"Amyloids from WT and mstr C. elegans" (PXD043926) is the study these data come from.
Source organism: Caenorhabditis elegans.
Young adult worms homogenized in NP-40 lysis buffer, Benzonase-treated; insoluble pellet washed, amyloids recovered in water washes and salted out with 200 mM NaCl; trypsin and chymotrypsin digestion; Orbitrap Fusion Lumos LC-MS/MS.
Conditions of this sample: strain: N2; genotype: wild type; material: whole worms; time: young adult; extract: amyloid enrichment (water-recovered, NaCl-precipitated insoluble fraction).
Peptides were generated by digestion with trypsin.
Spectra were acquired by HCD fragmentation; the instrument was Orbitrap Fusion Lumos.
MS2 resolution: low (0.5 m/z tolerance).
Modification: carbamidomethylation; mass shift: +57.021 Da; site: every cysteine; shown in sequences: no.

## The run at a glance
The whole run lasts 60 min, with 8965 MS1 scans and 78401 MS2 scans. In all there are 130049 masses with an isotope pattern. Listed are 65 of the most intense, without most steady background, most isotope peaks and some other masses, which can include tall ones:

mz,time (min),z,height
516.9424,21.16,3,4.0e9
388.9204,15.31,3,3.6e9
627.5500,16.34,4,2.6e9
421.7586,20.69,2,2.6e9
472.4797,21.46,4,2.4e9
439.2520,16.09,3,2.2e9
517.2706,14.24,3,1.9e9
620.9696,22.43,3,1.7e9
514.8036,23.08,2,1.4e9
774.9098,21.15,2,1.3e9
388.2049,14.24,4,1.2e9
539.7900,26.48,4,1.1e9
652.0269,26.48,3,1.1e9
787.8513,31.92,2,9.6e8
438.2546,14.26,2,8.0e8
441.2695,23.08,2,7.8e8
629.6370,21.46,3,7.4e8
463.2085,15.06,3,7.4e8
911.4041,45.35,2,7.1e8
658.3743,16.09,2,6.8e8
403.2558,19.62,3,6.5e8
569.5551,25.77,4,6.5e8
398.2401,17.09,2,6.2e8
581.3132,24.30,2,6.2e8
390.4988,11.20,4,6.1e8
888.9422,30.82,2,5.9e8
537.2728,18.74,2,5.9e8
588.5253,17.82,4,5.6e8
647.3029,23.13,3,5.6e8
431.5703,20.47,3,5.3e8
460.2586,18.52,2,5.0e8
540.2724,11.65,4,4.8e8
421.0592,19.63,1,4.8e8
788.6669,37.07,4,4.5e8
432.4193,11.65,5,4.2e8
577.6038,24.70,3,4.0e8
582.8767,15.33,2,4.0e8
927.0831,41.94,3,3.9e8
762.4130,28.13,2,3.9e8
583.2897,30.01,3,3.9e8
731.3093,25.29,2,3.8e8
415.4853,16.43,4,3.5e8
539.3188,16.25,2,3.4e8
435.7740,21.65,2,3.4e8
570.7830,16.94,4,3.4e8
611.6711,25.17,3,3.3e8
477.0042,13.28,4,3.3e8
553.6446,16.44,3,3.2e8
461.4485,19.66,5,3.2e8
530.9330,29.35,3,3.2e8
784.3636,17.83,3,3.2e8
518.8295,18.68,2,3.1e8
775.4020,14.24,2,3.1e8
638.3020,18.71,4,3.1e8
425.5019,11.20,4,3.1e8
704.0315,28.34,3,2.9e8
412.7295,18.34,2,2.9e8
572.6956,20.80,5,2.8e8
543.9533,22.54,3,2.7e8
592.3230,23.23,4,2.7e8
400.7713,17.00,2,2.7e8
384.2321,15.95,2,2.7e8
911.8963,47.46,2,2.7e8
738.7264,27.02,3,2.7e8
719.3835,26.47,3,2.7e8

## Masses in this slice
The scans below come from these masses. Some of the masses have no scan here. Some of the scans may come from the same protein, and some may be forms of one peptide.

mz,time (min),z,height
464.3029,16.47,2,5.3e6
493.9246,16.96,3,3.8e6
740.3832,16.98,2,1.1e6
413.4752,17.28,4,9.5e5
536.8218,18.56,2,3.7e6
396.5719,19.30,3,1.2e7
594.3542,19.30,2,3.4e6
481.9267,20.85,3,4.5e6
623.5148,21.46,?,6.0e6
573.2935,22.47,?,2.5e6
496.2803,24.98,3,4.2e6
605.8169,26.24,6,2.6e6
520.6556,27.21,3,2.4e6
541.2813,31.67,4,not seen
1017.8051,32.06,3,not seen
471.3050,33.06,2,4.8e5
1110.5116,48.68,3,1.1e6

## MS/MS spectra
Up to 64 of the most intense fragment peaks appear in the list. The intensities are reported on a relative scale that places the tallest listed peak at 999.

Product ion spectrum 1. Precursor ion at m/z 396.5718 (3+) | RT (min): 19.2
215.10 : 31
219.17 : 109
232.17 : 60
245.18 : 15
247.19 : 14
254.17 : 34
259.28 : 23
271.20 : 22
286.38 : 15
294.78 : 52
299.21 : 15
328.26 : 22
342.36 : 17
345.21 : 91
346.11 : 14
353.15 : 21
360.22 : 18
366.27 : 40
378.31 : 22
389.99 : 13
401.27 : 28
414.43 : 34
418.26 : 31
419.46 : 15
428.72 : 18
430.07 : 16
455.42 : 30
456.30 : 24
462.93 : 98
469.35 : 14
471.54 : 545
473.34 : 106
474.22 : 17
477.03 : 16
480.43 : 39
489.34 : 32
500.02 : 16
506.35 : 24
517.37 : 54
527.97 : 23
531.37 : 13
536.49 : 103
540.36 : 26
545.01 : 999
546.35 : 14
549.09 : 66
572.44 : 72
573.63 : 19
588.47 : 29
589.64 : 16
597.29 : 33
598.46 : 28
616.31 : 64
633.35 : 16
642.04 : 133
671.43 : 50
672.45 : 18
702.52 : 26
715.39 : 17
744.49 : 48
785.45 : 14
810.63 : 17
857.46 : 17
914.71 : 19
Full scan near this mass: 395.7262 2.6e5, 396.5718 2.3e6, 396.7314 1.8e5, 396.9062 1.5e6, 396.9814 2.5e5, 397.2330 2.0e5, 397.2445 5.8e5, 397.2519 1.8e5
Match: VFNRVVQIGR (almost certain, 99%)
Source protein: Large ribosomal subunit protein eL14 (rpl-14, Q9XVE9)
Identified fragments:
215.10 : 31 (y2-NH3)
219.17 : 109 (a2)
232.17 : 60 (y2)
245.18 : 15 (?)
247.19 : 14 (?)
254.17 : 34 (?)
259.28 : 23 (b4++)
271.20 : 22 (?)
286.38 : 15 (?)
294.78 : 52 (?)
299.21 : 15 (?)
328.26 : 22 (y3-NH3)
342.36 : 17 (?)
345.21 : 91 (y3)
346.11 : 14 (?)
353.15 : 21 (?)
360.22 : 18 (?)
366.27 : 40 (?)
378.31 : 22 (?)
389.99 : 13 (?)
401.27 : 28 (?)
414.43 : 34 (y7++)
418.26 : 31 (?)
419.46 : 15 (?)
428.72 : 18 (?)
430.07 : 16 (?)
455.42 : 30 (?)
456.30 : 24 (?)
462.93 : 98 (y8-NH3++)
469.35 : 14 (?)
471.54 : 545 (y8++)
473.34 : 106 (y4)
474.22 : 17 (y4 iso1)
477.03 : 16 (?)
480.43 : 39 (?)
489.34 : 32 (a4)
500.02 : 16 (?)
506.35 : 24 (?)
517.37 : 54 (b4)
527.97 : 23 (?)
531.37 : 13 (?)
536.49 : 103 (y9-NH3++)
540.36 : 26 (?)
545.01 : 999 (y9++)
546.35 : 14 (?)
549.09 : 66 (?)
572.44 : 72 (y5)
573.63 : 19 (y5 iso1)
588.47 : 29 (?)
589.64 : 16 (?)
597.29 : 33 (?)
598.46 : 28 (?)
616.31 : 64 (b5)
633.35 : 16 (?)
642.04 : 133 (?)
671.43 : 50 (y6)
672.45 : 18 (y6 iso1)
702.52 : 26 (?)
715.39 : 17 (?)
744.49 : 48 (?)
785.45 : 14 (?)
810.63 : 17 (?)
857.46 : 17 (?)
914.71 : 19 (?)

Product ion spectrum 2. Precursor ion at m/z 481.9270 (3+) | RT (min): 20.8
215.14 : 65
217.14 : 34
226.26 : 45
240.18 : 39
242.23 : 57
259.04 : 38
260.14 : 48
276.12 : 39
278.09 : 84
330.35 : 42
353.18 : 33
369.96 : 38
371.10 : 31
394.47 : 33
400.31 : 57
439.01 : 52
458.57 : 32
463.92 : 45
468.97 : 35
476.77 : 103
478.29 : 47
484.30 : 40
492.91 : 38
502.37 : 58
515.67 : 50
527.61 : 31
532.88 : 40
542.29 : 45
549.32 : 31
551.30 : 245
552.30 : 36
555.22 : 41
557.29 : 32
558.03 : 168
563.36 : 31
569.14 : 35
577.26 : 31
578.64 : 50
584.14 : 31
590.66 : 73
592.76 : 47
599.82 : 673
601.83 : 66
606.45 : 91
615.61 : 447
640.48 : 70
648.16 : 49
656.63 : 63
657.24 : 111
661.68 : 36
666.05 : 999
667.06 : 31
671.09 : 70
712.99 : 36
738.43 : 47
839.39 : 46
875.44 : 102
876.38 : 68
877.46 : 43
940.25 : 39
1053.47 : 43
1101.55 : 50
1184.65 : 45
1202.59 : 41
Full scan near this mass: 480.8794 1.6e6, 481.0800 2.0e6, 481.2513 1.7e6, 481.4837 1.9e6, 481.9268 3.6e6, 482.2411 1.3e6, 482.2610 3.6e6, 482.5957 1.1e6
Match: LTDFERYKLMK (almost certain, 99%)
Source protein: Large ribosomal subunit protein eL14 (rpl-14, Q9XVE9)
Identified fragments:
215.14 : 65 (b2)
217.14 : 34 (?)
226.26 : 45 (?)
240.18 : 39 (?)
242.23 : 57 (?)
259.04 : 38 (?)
260.14 : 48 (?)
276.12 : 39 (?)
278.09 : 84 (y2)
330.35 : 42 (?)
353.18 : 33 (?)
369.96 : 38 (?)
371.10 : 31 (?)
394.47 : 33 (?)
400.31 : 57 (?)
439.01 : 52 (?)
458.57 : 32 (?)
463.92 : 45 (?)
468.97 : 35 (?)
476.77 : 103 (?)
478.29 : 47 (?)
484.30 : 40 (y7++)
492.91 : 38 (?)
502.37 : 58 (?)
515.67 : 50 (?)
527.61 : 31 (?)
532.88 : 40 (?)
542.29 : 45 (?)
549.32 : 31 (?)
551.30 : 245 (?)
552.30 : 36 (?)
555.22 : 41 (?)
557.29 : 32 (?)
558.03 : 168 (y8++)
563.36 : 31 (?)
569.14 : 35 (?)
577.26 : 31 (?)
578.64 : 50 (?)
584.14 : 31 (?)
590.66 : 73 (?)
592.76 : 47 (?)
599.82 : 673 (?)
601.83 : 66 (?)
606.45 : 91 (y9-H2O++ or b5)
615.61 : 447 (y9++)
640.48 : 70 (?)
648.16 : 49 (?)
656.63 : 63 (?)
657.24 : 111 (y10-H2O++ or y10-NH3++)
661.68 : 36 (?)
666.05 : 999 (y10++)
667.06 : 31 (?)
671.09 : 70 (?)
712.99 : 36 (?)
738.43 : 47 (?)
839.39 : 46 (?)
875.44 : 102 (?)
876.38 : 68 (?)
877.46 : 43 (?)
940.25 : 39 (?)
1053.47 : 43 (b8)
1101.55 : 50 (?)
1184.65 : 45 (?)
1202.59 : 41 (?)

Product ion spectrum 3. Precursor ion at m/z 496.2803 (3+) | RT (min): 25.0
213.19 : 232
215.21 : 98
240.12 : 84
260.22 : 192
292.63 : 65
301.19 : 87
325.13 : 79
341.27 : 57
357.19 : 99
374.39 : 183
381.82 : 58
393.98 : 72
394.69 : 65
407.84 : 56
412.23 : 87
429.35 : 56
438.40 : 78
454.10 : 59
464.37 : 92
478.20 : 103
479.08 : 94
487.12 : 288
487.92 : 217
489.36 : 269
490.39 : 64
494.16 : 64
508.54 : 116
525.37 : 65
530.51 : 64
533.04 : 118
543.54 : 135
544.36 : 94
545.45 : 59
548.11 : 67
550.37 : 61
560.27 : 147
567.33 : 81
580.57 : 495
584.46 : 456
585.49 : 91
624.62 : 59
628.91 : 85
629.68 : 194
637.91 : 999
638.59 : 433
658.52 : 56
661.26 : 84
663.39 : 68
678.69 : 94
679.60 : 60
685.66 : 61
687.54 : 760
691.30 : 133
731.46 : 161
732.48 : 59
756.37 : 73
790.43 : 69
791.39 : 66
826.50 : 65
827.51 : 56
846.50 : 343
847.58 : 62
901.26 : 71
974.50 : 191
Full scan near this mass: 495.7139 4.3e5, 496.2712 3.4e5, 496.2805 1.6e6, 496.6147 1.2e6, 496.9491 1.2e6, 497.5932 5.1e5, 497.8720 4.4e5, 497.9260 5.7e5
Match: IVDGQKDFPINLK (almost certain, 99%)
Source protein: Serine carboxypeptidase ctsa-1.1 (ctsa-1.1, P52717)
Identified fragments:
213.19 : 232 (b2)
215.21 : 98 (?)
240.12 : 84 (?)
260.22 : 192 (y2)
292.63 : 65 (?)
301.19 : 87 (?)
325.13 : 79 (?)
341.27 : 57 (?)
357.19 : 99 (y3-NH3 or a4)
374.39 : 183 (y3)
381.82 : 58 (?)
393.98 : 72 (?)
394.69 : 65 (?)
407.84 : 56 (?)
412.23 : 87 (?)
429.35 : 56 (?)
438.40 : 78 (?)
454.10 : 59 (?)
464.37 : 92 (?)
478.20 : 103 (?)
479.08 : 94 (?)
487.12 : 288 (?)
487.92 : 217 (?)
489.36 : 269 (?)
490.39 : 64 (?)
494.16 : 64 (?)
508.54 : 116 (?)
525.37 : 65 (?)
530.51 : 64 (?)
533.04 : 118 (?)
543.54 : 135 (?)
544.36 : 94 (?)
545.45 : 59 (?)
548.11 : 67 (?)
550.37 : 61 (?)
560.27 : 147 (?)
567.33 : 81 (y5-NH3)
580.57 : 495 (y10++)
584.46 : 456 (y5)
585.49 : 91 (y5 iso1)
624.62 : 59 (?)
628.91 : 85 (y11-H2O++)
629.68 : 194 (?)
637.91 : 999 (y11++)
638.59 : 433 (?)
658.52 : 56 (?)
661.26 : 84 (?)
663.39 : 68 (?)
678.69 : 94 (?)
679.60 : 60 (?)
685.66 : 61 (?)
687.54 : 760 (y12++)
691.30 : 133 (?)
731.46 : 161 (y6)
732.48 : 59 (y6 iso1)
756.37 : 73 (b7)
790.43 : 69 (?)
791.39 : 66 (?)
826.50 : 65 (?)
827.51 : 56 (?)
846.50 : 343 (y7)
847.58 : 62 (y7 iso1)
901.26 : 71 (?)
974.50 : 191 (y8)

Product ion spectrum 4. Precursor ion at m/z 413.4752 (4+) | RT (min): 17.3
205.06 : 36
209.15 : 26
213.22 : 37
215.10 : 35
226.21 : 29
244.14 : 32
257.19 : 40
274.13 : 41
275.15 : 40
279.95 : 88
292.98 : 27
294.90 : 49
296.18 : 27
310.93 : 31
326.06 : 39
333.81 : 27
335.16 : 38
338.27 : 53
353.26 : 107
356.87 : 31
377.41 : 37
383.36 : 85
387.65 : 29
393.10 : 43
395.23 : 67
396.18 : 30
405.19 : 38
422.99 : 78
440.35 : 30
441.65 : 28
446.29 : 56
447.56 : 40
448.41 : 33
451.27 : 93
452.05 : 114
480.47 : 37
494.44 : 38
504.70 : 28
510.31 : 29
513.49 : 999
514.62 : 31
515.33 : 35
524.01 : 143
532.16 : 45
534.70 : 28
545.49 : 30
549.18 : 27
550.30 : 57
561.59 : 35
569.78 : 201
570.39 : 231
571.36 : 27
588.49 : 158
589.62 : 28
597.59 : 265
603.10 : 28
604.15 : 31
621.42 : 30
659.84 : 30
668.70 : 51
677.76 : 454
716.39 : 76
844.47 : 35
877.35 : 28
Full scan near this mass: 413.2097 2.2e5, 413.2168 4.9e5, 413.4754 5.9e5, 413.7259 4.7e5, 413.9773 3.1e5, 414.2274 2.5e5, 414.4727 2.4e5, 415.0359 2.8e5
Match: ALICFSDKKHIYR (almost certain, 99%)
Source protein: RRM domain-containing protein (hrpu-2, G4SPY0)
Identified fragments:
205.06 : 36 (?)
209.15 : 26 (?)
213.22 : 37 (?)
215.10 : 35 (?)
226.21 : 29 (?)
244.14 : 32 (?)
257.19 : 40 (?)
274.13 : 41 (?)
275.15 : 40 (?)
279.95 : 88 (?)
292.98 : 27 (?)
294.90 : 49 (?)
296.18 : 27 (?)
310.93 : 31 (?)
326.06 : 39 (?)
333.81 : 27 (?)
335.16 : 38 (?)
338.27 : 53 (?)
353.26 : 107 (?)
356.87 : 31 (?)
377.41 : 37 (?)
383.36 : 85 (?)
387.65 : 29 (?)
393.10 : 43 (?)
395.23 : 67 (?)
396.18 : 30 (?)
405.19 : 38 (?)
422.99 : 78 (?)
440.35 : 30 (?)
441.65 : 28 (?)
446.29 : 56 (?)
447.56 : 40 (?)
448.41 : 33 (?)
451.27 : 93 (y3)
452.05 : 114 (y10+++)
480.47 : 37 (?)
494.44 : 38 (?)
504.70 : 28 (?)
510.31 : 29 (?)
513.49 : 999 (?)
514.62 : 31 (?)
515.33 : 35 (?)
524.01 : 143 (y8++)
532.16 : 45 (?)
534.70 : 28 (?)
545.49 : 30 (?)
549.18 : 27 (?)
550.30 : 57 (?)
561.59 : 35 (?)
569.78 : 201 (?)
570.39 : 231 (y4-H2O)
571.36 : 27 (?)
588.49 : 158 (y4)
589.62 : 28 (y4 iso1)
597.59 : 265 (y9++)
603.10 : 28 (?)
604.15 : 31 (?)
621.42 : 30 (?)
659.84 : 30 (?)
668.70 : 51 (?)
677.76 : 454 (y10++)
716.39 : 76 (y5)
844.47 : 35 (y6)
877.35 : 28 (?)

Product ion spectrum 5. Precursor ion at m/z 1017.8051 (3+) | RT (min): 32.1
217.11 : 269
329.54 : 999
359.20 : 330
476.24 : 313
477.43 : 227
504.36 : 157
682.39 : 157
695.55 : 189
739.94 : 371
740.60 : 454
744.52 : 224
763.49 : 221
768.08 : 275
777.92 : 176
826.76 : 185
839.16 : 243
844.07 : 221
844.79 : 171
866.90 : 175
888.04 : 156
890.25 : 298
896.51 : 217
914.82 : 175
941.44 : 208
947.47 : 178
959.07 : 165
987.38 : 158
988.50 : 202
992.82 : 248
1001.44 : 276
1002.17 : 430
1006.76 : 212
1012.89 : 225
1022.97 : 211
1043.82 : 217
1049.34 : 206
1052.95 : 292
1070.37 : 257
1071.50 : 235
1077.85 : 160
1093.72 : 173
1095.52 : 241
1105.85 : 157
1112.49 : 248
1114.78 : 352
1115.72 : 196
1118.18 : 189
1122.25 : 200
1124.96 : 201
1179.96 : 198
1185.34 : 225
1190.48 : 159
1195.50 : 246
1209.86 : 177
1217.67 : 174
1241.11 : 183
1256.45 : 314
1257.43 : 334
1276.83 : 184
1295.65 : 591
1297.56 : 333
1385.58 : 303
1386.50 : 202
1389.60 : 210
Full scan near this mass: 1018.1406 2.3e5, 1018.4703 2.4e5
Match: MLNVNPARDGTGYYIEADENSTYFPGR via the M+1 peak (almost certain, 99%)
Source protein: Phenylalanine--tRNA ligase beta subunit (fars-3, Q19713)
Identified fragments:
217.11 : 269 (a2)
329.54 : 999 (?)
359.20 : 330 (b3)
476.24 : 313 (y4)
477.43 : 227 (?)
504.36 : 157 (?)
682.39 : 157 (?)
695.55 : 189 (b13++)
739.94 : 371 (?)
740.60 : 454 (y6 or b7)
744.52 : 224 (?)
763.49 : 221 (?)
768.08 : 275 (b14-H2O++)
777.92 : 176 (?)
826.76 : 185 (?)
839.16 : 243 (?)
844.07 : 221 (?)
844.79 : 171 (?)
866.90 : 175 (?)
888.04 : 156 (?)
890.25 : 298 (?)
896.51 : 217 (b8)
914.82 : 175 (?)
941.44 : 208 (y8 or y16++)
947.47 : 178 (?)
959.07 : 165 (?)
987.38 : 158 (?)
988.50 : 202 (?)
992.82 : 248 (?)
1001.44 : 276 (?)
1002.17 : 430 (?)
1006.76 : 212 (?)
1012.89 : 225 (?)
1022.97 : 211 (?)
1043.82 : 217 (?)
1049.34 : 206 (?)
1052.95 : 292 (?)
1070.37 : 257 (y9)
1071.50 : 235 (?)
1077.85 : 160 (y19++)
1093.72 : 173 (?)
1095.52 : 241 (?)
1105.85 : 157 (?)
1112.49 : 248 (b20++)
1114.78 : 352 (?)
1115.72 : 196 (?)
1118.18 : 189 (?)
1122.25 : 200 (?)
1124.96 : 201 (?)
1179.96 : 198 (?)
1185.34 : 225 (y10)
1190.48 : 159 (?)
1195.50 : 246 (?)
1209.86 : 177 (?)
1217.67 : 174 (?)
1241.11 : 183 (?)
1256.45 : 314 (y11)
1257.43 : 334 (?)
1276.83 : 184 (?)
1295.65 : 591 (?)
1297.56 : 333 (y23++)
1385.58 : 303 (y12)
1386.50 : 202 (y12 iso1)
1389.60 : 210 (b13)

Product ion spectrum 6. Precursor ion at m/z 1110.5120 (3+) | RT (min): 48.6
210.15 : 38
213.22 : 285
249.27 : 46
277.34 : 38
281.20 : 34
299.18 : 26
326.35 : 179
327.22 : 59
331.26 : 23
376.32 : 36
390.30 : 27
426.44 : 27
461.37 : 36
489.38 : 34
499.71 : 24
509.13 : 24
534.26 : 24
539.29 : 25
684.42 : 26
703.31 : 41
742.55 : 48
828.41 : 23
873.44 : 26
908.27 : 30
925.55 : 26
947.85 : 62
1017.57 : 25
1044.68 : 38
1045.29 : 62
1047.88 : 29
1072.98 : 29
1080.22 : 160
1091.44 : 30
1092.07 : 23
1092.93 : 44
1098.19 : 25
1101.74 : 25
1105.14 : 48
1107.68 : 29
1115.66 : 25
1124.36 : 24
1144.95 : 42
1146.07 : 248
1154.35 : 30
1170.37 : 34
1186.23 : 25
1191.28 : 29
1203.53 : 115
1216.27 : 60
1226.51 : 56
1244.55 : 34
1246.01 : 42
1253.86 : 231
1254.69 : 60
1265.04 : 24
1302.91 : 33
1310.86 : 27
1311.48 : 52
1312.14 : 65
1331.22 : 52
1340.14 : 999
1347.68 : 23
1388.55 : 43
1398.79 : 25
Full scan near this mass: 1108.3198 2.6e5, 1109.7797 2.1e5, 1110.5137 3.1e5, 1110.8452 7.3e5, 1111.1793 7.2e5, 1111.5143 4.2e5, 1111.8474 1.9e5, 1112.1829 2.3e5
Match: VLLYYGDTDMACNFMMGQQFSDQLGLRR (highly likely, 90%)
Source protein: Serine carboxypeptidase ctsa-1.1 (ctsa-1.1, P52717)
Identified fragments:
210.15 : 38 (?)
213.22 : 285 (b2)
249.27 : 46 (?)
277.34 : 38 (?)
281.20 : 34 (?)
299.18 : 26 (?)
326.35 : 179 (b3)
327.22 : 59 (?)
331.26 : 23 (y2)
376.32 : 36 (?)
390.30 : 27 (?)
426.44 : 27 (?)
461.37 : 36 (?)
489.38 : 34 (b4)
499.71 : 24 (?)
509.13 : 24 (?)
534.26 : 24 (?)
539.29 : 25 (?)
684.42 : 26 (?)
703.31 : 41 (?)
742.55 : 48 (y6)
828.41 : 23 (?)
873.44 : 26 (?)
908.27 : 30 (?)
925.55 : 26 (b8)
947.85 : 62 (?)
1017.57 : 25 (?)
1044.68 : 38 (y17++)
1045.29 : 62 (?)
1047.88 : 29 (?)
1072.98 : 29 (?)
1080.22 : 160 (y18++)
1091.44 : 30 (?)
1092.07 : 23 (?)
1092.93 : 44 (?)
1098.19 : 25 (?)
1101.74 : 25 (?)
1105.14 : 48 (?)
1107.68 : 29 (?)
1115.66 : 25 (?)
1124.36 : 24 (?)
1144.95 : 42 (?)
1146.07 : 248 (?)
1154.35 : 30 (?)
1170.37 : 34 (?)
1186.23 : 25 (?)
1191.28 : 29 (?)
1203.53 : 115 (y20++)
1216.27 : 60 (?)
1226.51 : 56 (?)
1244.55 : 34 (?)
1246.01 : 42 (?)
1253.86 : 231 (y21++)
1254.69 : 60 (?)
1265.04 : 24 (?)
1302.91 : 33 (?)
1310.86 : 27 (?)
1311.48 : 52 (?)
1312.14 : 65 (?)
1331.22 : 52 (?)
1340.14 : 999 (?)
1347.68 : 23 (y11)
1388.55 : 43 (?)
1398.79 : 25 (?)

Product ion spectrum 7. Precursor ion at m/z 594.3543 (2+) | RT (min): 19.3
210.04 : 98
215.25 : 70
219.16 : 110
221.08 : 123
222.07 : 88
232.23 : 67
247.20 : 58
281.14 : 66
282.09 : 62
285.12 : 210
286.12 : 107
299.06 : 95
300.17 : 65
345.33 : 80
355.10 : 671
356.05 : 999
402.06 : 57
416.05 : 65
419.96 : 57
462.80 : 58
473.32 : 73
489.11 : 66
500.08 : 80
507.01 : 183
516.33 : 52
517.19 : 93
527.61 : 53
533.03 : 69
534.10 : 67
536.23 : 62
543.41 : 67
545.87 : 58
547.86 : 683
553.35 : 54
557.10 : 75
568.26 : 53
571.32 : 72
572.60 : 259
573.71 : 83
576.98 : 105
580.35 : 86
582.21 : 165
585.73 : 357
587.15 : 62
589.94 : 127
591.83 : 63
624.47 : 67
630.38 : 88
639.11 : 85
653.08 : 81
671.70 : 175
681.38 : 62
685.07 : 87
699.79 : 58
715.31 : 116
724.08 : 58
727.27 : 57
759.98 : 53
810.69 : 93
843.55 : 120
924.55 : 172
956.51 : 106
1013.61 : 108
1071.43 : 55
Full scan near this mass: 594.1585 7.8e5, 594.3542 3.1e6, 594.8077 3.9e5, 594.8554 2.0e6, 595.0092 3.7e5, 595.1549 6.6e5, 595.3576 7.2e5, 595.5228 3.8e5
Same neutral mass as scan 1, at another charge and at about the same time. Shared peaks include scan 1's b4, y2, y3, y4 and y5.
Match: VFNRVVQIGR (almost certain, 99%)
Source protein: Large ribosomal subunit protein eL14 (rpl-14, Q9XVE9)
Identified fragments:
210.04 : 98 (?)
215.25 : 70 (y2-NH3)
219.16 : 110 (a2)
221.08 : 123 (?)
222.07 : 88 (?)
232.23 : 67 (y2)
247.20 : 58 (b2)
281.14 : 66 (?)
282.09 : 62 (?)
285.12 : 210 (?)
286.12 : 107 (?)
299.06 : 95 (?)
300.17 : 65 (?)
345.33 : 80 (y3)
355.10 : 671 (?)
356.05 : 999 (?)
402.06 : 57 (?)
416.05 : 65 (?)
419.96 : 57 (?)
462.80 : 58 (?)
473.32 : 73 (y4)
489.11 : 66 (?)
500.08 : 80 (b4-NH3)
507.01 : 183 (?)
516.33 : 52 (?)
517.19 : 93 (b4)
527.61 : 53 (?)
533.03 : 69 (?)
534.10 : 67 (?)
536.23 : 62 (?)
543.41 : 67 (?)
545.87 : 58 (?)
547.86 : 683 (?)
553.35 : 54 (?)
557.10 : 75 (?)
568.26 : 53 (?)
571.32 : 72 (?)
572.60 : 259 (y5)
573.71 : 83 (y5 iso1)
576.98 : 105 (?)
580.35 : 86 (?)
582.21 : 165 (?)
585.73 : 357 (parent-H2O++)
587.15 : 62 (?)
589.94 : 127 (?)
591.83 : 63 (?)
624.47 : 67 (?)
630.38 : 88 (?)
639.11 : 85 (?)
653.08 : 81 (?)
671.70 : 175 (?)
681.38 : 62 (?)
685.07 : 87 (?)
699.79 : 58 (?)
715.31 : 116 (b6)
724.08 : 58 (?)
727.27 : 57 (?)
759.98 : 53 (?)
810.69 : 93 (?)
843.55 : 120 (b7)
924.55 : 172 (y8-NH3)
956.51 : 106 (b8)
1013.61 : 108 (b9)
1071.43 : 55 (?)

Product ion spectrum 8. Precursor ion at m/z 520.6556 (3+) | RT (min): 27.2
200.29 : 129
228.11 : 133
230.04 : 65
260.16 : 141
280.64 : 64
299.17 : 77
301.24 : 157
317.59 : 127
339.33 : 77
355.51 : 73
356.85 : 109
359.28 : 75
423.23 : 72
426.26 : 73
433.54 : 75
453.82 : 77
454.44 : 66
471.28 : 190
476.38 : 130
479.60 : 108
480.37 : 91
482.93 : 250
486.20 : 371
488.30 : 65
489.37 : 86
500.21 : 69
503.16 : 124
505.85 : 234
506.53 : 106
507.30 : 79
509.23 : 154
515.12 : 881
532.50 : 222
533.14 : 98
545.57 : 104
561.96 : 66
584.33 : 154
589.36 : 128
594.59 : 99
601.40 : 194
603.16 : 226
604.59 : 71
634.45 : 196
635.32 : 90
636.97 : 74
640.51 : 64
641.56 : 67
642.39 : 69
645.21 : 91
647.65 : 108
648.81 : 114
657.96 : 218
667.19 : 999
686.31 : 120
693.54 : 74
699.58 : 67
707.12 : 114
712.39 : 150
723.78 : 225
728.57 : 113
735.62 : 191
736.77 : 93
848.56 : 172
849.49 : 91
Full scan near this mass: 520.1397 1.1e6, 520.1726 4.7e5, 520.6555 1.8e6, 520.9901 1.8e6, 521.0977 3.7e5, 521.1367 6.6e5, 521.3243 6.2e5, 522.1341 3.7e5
Match: NLKDLQLTKFVLK (almost certain, 99%)
Source protein: Large ribosomal subunit protein eL14 (rpl-14, Q9XVE9)
Identified fragments:
200.29 : 129 (?)
228.11 : 133 (b2)
230.04 : 65 (?)
260.16 : 141 (y2)
280.64 : 64 (?)
299.17 : 77 (?)
301.24 : 157 (?)
317.59 : 127 (?)
339.33 : 77 (?)
355.51 : 73 (?)
356.85 : 109 (b6++)
359.28 : 75 (y3)
423.23 : 72 (?)
426.26 : 73 (?)
433.54 : 75 (?)
453.82 : 77 (?)
454.44 : 66 (?)
471.28 : 190 (b4)
476.38 : 130 (?)
479.60 : 108 (?)
480.37 : 91 (?)
482.93 : 250 (?)
486.20 : 371 (?)
488.30 : 65 (y4-H2O)
489.37 : 86 (?)
500.21 : 69 (?)
503.16 : 124 (?)
505.85 : 234 (?)
506.53 : 106 (?)
507.30 : 79 (?)
509.23 : 154 (?)
515.12 : 881 (?)
532.50 : 222 (?)
533.14 : 98 (?)
545.57 : 104 (y9++)
561.96 : 66 (?)
584.33 : 154 (b5)
589.36 : 128 (?)
594.59 : 99 (?)
601.40 : 194 (b10++)
603.16 : 226 (y10++)
604.59 : 71 (?)
634.45 : 196 (y5)
635.32 : 90 (y5 iso1)
636.97 : 74 (?)
640.51 : 64 (?)
641.56 : 67 (?)
642.39 : 69 (?)
645.21 : 91 (?)
647.65 : 108 (?)
648.81 : 114 (?)
657.96 : 218 (?)
667.19 : 999 (y11++)
686.31 : 120 (?)
693.54 : 74 (?)
699.58 : 67 (?)
707.12 : 114 (?)
712.39 : 150 (b6)
723.78 : 225 (y12++)
728.57 : 113 (?)
735.62 : 191 (?)
736.77 : 93 (?)
848.56 : 172 (y7)
849.49 : 91 (y7 iso1)

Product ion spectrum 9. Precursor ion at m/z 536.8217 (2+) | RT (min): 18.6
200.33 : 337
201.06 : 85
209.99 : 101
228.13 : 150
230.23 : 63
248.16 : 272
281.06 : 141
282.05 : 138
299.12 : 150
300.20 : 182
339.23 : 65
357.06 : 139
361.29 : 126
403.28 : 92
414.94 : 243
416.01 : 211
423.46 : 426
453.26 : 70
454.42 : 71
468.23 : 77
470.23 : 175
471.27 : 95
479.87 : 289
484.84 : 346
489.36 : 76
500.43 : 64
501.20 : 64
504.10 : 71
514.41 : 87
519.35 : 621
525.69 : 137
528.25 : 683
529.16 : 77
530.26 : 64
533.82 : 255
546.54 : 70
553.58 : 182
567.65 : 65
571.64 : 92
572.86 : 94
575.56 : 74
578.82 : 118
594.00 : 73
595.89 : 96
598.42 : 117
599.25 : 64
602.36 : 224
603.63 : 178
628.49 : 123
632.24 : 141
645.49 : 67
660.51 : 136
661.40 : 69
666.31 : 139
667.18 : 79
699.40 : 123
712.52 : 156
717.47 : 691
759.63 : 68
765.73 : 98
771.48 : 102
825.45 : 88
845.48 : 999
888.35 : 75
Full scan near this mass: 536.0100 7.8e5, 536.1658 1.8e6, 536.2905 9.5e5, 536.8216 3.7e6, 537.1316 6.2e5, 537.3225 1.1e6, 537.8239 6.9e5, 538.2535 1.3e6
Relative to scan 8, this peptide measures about 487.32 Da lighter. Recurring here: scan 8's b2 and b6. Moved by the same mass, divided by the ion's charge: that scan's y7 to 361.29 (y3 here), y11++ to 423.46 (y7++ here), y12++ to 479.87 (y8++ here).
Match: NLKDLQLTK (almost certain, 99%)
Source protein: Large ribosomal subunit protein eL14 (rpl-14, Q9XVE9)
Identified fragments:
200.33 : 337 (a2)
201.06 : 85 (?)
209.99 : 101 (?)
228.13 : 150 (b2)
230.23 : 63 (y2-H2O)
248.16 : 272 (y2)
281.06 : 141 (?)
282.05 : 138 (?)
299.12 : 150 (?)
300.20 : 182 (?)
339.23 : 65 (b3-NH3)
357.06 : 139 (?)
361.29 : 126 (y3)
403.28 : 92 (?)
414.94 : 243 (?)
416.01 : 211 (?)
423.46 : 426 (y7++)
453.26 : 70 (b4-H2O)
454.42 : 71 (?)
468.23 : 77 (?)
470.23 : 175 (?)
471.27 : 95 (?)
479.87 : 289 (y8++)
484.84 : 346 (?)
489.36 : 76 (y4)
500.43 : 64 (?)
501.20 : 64 (?)
504.10 : 71 (?)
514.41 : 87 (?)
519.35 : 621 (?)
525.69 : 137 (?)
528.25 : 683 (parent-H2O++)
529.16 : 77 (?)
530.26 : 64 (?)
533.82 : 255 (?)
546.54 : 70 (?)
553.58 : 182 (?)
567.65 : 65 (?)
571.64 : 92 (?)
572.86 : 94 (?)
575.56 : 74 (?)
578.82 : 118 (?)
594.00 : 73 (?)
595.89 : 96 (?)
598.42 : 117 (?)
599.25 : 64 (?)
602.36 : 224 (y5)
603.63 : 178 (?)
628.49 : 123 (?)
632.24 : 141 (?)
645.49 : 67 (?)
660.51 : 136 (?)
661.40 : 69 (?)
666.31 : 139 (?)
667.18 : 79 (?)
699.40 : 123 (y6-H2O)
712.52 : 156 (b6)
717.47 : 691 (y6)
759.63 : 68 (?)
765.73 : 98 (?)
771.48 : 102 (?)
825.45 : 88 (b7)
845.48 : 999 (y7)
888.35 : 75 (?)

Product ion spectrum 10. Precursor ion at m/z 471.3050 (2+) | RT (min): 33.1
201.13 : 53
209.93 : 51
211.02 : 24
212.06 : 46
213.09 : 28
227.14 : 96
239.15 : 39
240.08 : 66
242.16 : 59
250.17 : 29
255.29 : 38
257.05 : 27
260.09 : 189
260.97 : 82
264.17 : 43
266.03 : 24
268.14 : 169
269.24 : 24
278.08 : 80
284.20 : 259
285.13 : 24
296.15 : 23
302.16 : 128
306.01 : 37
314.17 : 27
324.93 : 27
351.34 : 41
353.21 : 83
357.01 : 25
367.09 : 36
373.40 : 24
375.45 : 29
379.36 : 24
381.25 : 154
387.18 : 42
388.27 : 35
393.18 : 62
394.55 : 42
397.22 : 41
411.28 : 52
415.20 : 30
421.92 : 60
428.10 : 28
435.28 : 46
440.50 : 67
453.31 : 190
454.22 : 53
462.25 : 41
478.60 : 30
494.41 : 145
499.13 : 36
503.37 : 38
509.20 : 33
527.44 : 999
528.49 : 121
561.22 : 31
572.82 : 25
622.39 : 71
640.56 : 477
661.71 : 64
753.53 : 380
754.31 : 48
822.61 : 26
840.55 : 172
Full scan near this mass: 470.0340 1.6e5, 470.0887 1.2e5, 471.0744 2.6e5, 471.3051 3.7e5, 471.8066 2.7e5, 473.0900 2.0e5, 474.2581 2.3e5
Match: TSLLPGLLK (almost certain, 99%)
Source protein: Phenylalanine--tRNA ligase beta subunit (fars-3, Q19713)
Identified fragments:
201.13 : 53 (?)
209.93 : 51 (?)
211.02 : 24 (?)
212.06 : 46 (?)
213.09 : 28 (?)
227.14 : 96 (?)
239.15 : 39 (?)
240.08 : 66 (?)
242.16 : 59 (y2-H2O)
250.17 : 29 (?)
255.29 : 38 (?)
257.05 : 27 (?)
260.09 : 189 (y2)
260.97 : 82 (?)
264.17 : 43 (?)
266.03 : 24 (?)
268.14 : 169 (?)
269.24 : 24 (?)
278.08 : 80 (?)
284.20 : 259 (b3-H2O)
285.13 : 24 (?)
296.15 : 23 (?)
302.16 : 128 (b3)
306.01 : 37 (?)
314.17 : 27 (?)
324.93 : 27 (?)
351.34 : 41 (?)
353.21 : 83 (?)
357.01 : 25 (?)
367.09 : 36 (?)
373.40 : 24 (y3)
375.45 : 29 (?)
379.36 : 24 (?)
381.25 : 154 (?)
387.18 : 42 (?)
388.27 : 35 (?)
393.18 : 62 (?)
394.55 : 42 (?)
397.22 : 41 (b4-H2O)
411.28 : 52 (?)
415.20 : 30 (b4)
421.92 : 60 (?)
428.10 : 28 (?)
435.28 : 46 (?)
440.50 : 67 (?)
453.31 : 190 (?)
454.22 : 53 (?)
462.25 : 41 (?)
478.60 : 30 (?)
494.41 : 145 (b5-H2O)
499.13 : 36 (?)
503.37 : 38 (?)
509.20 : 33 (?)
527.44 : 999 (y5)
528.49 : 121 (y5 iso1)
561.22 : 31 (?)
572.82 : 25 (?)
622.39 : 71 (?)
640.56 : 477 (y6)
661.71 : 64 (?)
753.53 : 380 (y7)
754.31 : 48 (?)
822.61 : 26 (y8-H2O)
840.55 : 172 (y8)

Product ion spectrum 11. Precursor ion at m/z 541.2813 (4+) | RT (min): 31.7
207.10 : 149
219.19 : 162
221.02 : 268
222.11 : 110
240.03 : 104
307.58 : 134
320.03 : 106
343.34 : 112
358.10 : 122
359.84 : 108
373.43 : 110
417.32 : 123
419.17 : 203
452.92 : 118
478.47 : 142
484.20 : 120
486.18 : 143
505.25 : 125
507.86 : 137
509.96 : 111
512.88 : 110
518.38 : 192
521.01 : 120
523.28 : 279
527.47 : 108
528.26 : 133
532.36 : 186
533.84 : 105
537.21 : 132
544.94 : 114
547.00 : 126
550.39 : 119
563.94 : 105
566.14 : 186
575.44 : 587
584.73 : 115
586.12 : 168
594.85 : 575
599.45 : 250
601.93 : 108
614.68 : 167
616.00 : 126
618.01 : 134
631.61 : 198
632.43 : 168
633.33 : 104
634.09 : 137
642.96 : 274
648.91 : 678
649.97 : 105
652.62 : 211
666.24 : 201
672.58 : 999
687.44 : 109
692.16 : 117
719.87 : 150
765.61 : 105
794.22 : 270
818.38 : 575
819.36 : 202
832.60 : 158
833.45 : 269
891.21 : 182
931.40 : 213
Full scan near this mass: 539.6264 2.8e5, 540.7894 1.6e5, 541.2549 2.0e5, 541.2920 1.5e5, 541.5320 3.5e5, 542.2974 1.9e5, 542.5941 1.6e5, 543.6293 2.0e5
Match: FAYGHGLIDEKIWNTLER (almost certain, 99%)
Source protein: Serine carboxypeptidase ctsa-1.1 (ctsa-1.1, P52717)
Identified fragments:
207.10 : 149 (?)
219.19 : 162 (b2)
221.02 : 268 (?)
222.11 : 110 (?)
240.03 : 104 (?)
307.58 : 134 (?)
320.03 : 106 (?)
343.34 : 112 (?)
358.10 : 122 (?)
359.84 : 108 (?)
373.43 : 110 (?)
417.32 : 123 (y3)
419.17 : 203 (?)
452.92 : 118 (?)
478.47 : 142 (?)
484.20 : 120 (?)
486.18 : 143 (?)
505.25 : 125 (?)
507.86 : 137 (?)
509.96 : 111 (?)
512.88 : 110 (?)
518.38 : 192 (y4)
521.01 : 120 (?)
523.28 : 279 (?)
527.47 : 108 (?)
528.26 : 133 (?)
532.36 : 186 (?)
533.84 : 105 (?)
537.21 : 132 (?)
544.94 : 114 (?)
547.00 : 126 (?)
550.39 : 119 (?)
563.94 : 105 (?)
566.14 : 186 (?)
575.44 : 587 (y14+++)
584.73 : 115 (?)
586.12 : 168 (?)
594.85 : 575 (y9++)
599.45 : 250 (?)
601.93 : 108 (?)
614.68 : 167 (?)
616.00 : 126 (?)
618.01 : 134 (?)
631.61 : 198 (?)
632.43 : 168 (y5)
633.33 : 104 (?)
634.09 : 137 (?)
642.96 : 274 (?)
648.91 : 678 (y16+++)
649.97 : 105 (?)
652.62 : 211 (y10++)
666.24 : 201 (?)
672.58 : 999 (y17+++)
687.44 : 109 (?)
692.16 : 117 (?)
719.87 : 150 (?)
765.61 : 105 (y12++)
794.22 : 270 (y13++)
818.38 : 575 (y6)
819.36 : 202 (y6 iso1)
832.60 : 158 (?)
833.45 : 269 (?)
891.21 : 182 (y15++)
931.40 : 213 (?)

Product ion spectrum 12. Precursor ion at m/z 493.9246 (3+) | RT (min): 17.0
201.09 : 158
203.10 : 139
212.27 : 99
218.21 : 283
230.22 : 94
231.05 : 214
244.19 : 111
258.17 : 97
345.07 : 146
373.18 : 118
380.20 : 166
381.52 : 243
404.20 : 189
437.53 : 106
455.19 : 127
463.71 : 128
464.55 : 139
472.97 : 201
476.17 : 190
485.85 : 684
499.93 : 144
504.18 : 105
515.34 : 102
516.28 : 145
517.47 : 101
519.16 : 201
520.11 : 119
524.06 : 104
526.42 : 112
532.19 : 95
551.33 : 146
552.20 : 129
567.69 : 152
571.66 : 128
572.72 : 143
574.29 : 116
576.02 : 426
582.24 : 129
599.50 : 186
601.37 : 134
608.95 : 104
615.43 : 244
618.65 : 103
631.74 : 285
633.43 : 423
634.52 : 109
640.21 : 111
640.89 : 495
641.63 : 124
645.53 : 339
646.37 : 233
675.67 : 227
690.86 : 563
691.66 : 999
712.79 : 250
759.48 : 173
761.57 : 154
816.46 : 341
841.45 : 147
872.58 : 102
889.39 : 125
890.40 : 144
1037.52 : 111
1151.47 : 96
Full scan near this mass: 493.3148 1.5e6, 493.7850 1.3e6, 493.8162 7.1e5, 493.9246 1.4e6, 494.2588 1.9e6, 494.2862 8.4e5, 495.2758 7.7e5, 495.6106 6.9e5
Match: VTENFQKTQWAK (almost certain, 99%)
Source protein: Large ribosomal subunit protein eL14 (rpl-14, Q9XVE9)
Identified fragments:
201.09 : 158 (b2)
203.10 : 139 (?)
212.27 : 99 (?)
218.21 : 283 (y2)
230.22 : 94 (?)
231.05 : 214 (?)
244.19 : 111 (?)
258.17 : 97 (?)
345.07 : 146 (?)
373.18 : 118 (?)
380.20 : 166 (?)
381.52 : 243 (y6++)
404.20 : 189 (y3)
437.53 : 106 (?)
455.19 : 127 (?)
463.71 : 128 (?)
464.55 : 139 (?)
472.97 : 201 (?)
476.17 : 190 (?)
485.85 : 684 (?)
499.93 : 144 (?)
504.18 : 105 (?)
515.34 : 102 (y4-NH3)
516.28 : 145 (?)
517.47 : 101 (?)
519.16 : 201 (y8++)
520.11 : 119 (?)
524.06 : 104 (?)
526.42 : 112 (?)
532.19 : 95 (y4)
551.33 : 146 (?)
552.20 : 129 (?)
567.69 : 152 (?)
571.66 : 128 (?)
572.72 : 143 (?)
574.29 : 116 (b5-NH3)
576.02 : 426 (y9++)
582.24 : 129 (?)
599.50 : 186 (?)
601.37 : 134 (?)
608.95 : 104 (?)
615.43 : 244 (y5-H2O)
618.65 : 103 (?)
631.74 : 285 (?)
633.43 : 423 (y5)
634.52 : 109 (y5 iso1)
640.21 : 111 (?)
640.89 : 495 (?)
641.63 : 124 (?)
645.53 : 339 (?)
646.37 : 233 (?)
675.67 : 227 (?)
690.86 : 563 (y11++)
691.66 : 999 (?)
712.79 : 250 (?)
759.48 : 173 (?)
761.57 : 154 (y6)
816.46 : 341 (?)
841.45 : 147 (?)
872.58 : 102 (?)
889.39 : 125 (y7)
890.40 : 144 (?)
1037.52 : 111 (?)
1151.47 : 96 (?)

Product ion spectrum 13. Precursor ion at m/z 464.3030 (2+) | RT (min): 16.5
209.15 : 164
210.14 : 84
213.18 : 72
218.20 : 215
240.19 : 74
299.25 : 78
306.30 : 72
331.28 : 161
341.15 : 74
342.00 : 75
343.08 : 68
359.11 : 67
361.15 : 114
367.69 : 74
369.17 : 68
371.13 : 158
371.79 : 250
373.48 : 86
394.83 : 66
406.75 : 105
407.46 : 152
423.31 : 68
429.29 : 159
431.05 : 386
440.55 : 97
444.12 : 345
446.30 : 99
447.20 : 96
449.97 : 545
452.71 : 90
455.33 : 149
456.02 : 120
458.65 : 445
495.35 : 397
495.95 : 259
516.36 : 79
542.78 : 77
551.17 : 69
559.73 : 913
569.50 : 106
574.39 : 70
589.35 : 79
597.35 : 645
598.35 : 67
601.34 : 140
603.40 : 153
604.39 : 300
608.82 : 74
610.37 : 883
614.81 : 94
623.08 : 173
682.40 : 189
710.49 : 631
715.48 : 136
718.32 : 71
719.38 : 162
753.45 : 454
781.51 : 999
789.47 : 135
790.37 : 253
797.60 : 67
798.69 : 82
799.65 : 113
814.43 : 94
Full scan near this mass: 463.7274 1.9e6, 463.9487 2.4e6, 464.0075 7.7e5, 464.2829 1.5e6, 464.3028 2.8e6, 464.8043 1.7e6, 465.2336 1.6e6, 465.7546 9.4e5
Match: IVRVELAK (highly likely, 95%)
Source protein: Large ribosomal subunit protein eL14 (rpl-14, Q9XVE9)
Identified fragments:
209.15 : 164 (?)
210.14 : 84 (?)
213.18 : 72 (b2)
218.20 : 215 (y2)
240.19 : 74 (?)
299.25 : 78 (?)
306.30 : 72 (?)
331.28 : 161 (y3)
341.15 : 74 (?)
342.00 : 75 (?)
343.08 : 68 (?)
359.11 : 67 (?)
361.15 : 114 (?)
367.69 : 74 (?)
369.17 : 68 (b3)
371.13 : 158 (?)
371.79 : 250 (?)
373.48 : 86 (?)
394.83 : 66 (?)
406.75 : 105 (?)
407.46 : 152 (?)
423.31 : 68 (?)
429.29 : 159 (?)
431.05 : 386 (?)
440.55 : 97 (?)
444.12 : 345 (?)
446.30 : 99 (?)
447.20 : 96 (?)
449.97 : 545 (?)
452.71 : 90 (?)
455.33 : 149 (parent-H2O++)
456.02 : 120 (?)
458.65 : 445 (?)
495.35 : 397 (?)
495.95 : 259 (?)
516.36 : 79 (?)
542.78 : 77 (?)
551.17 : 69 (?)
559.73 : 913 (?)
569.50 : 106 (?)
574.39 : 70 (?)
589.35 : 79 (?)
597.35 : 645 (b5)
598.35 : 67 (b5 iso1)
601.34 : 140 (?)
603.40 : 153 (?)
604.39 : 300 (?)
608.82 : 74 (?)
610.37 : 883 (?)
614.81 : 94 (?)
623.08 : 173 (?)
682.40 : 189 (?)
710.49 : 631 (b6)
715.48 : 136 (y6)
718.32 : 71 (?)
719.38 : 162 (?)
753.45 : 454 (?)
781.51 : 999 (b7)
789.47 : 135 (?)
790.37 : 253 (?)
797.60 : 67 (y7-NH3)
798.69 : 82 (?)
799.65 : 113 (?)
814.43 : 94 (y7)

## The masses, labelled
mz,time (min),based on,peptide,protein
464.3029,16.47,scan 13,IVRVELAK,rpl-14
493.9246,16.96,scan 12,VTENFQKTQWAK,rpl-14
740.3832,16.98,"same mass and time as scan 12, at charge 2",VTENFQKTQWAK,rpl-14
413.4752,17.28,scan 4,ALICFSDKKHIYR,hrpu-2
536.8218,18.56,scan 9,NLKDLQLTK,rpl-14
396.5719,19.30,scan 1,VFNRVVQIGR,rpl-14
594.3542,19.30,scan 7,VFNRVVQIGR,rpl-14
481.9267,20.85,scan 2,LTDFERYKLMK,rpl-14
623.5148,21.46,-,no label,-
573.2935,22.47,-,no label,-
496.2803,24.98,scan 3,IVDGQKDFPINLK,ctsa-1.1
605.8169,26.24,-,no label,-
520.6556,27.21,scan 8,NLKDLQLTKFVLK,rpl-14
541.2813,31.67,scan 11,FAYGHGLIDEKIWNTLER,ctsa-1.1
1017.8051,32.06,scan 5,MLNVNPARDGTGYYIEADENSTYFPGR via the M+1 peak,fars-3
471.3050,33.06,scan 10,TSLLPGLLK,fars-3
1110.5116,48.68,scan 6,VLLYYGDTDMACNFMMGQQFSDQLGLRR,ctsa-1.1

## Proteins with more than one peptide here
- Scans 1, 2, 7, 8, 9, 12 and 13: 6 peptides of Large ribosomal subunit protein eL14 (rpl-14, Q9XVE9). These scans cover residues 2-11, 51-63, 82-93, 104-114 and 122-129 of its 135 residues.
- Scans 3, 6 and 11: 3 peptides of Serine carboxypeptidase ctsa-1.1 (ctsa-1.1, P52717). These scans cover residues 175-187, 208-225 and 386-413 of its 469 residues.
- Scans 5 and 10: 2 peptides of Phenylalanine--tRNA ligase beta subunit (fars-3, Q19713). These scans cover residues 453-461 and 522-548 of its 591 residues.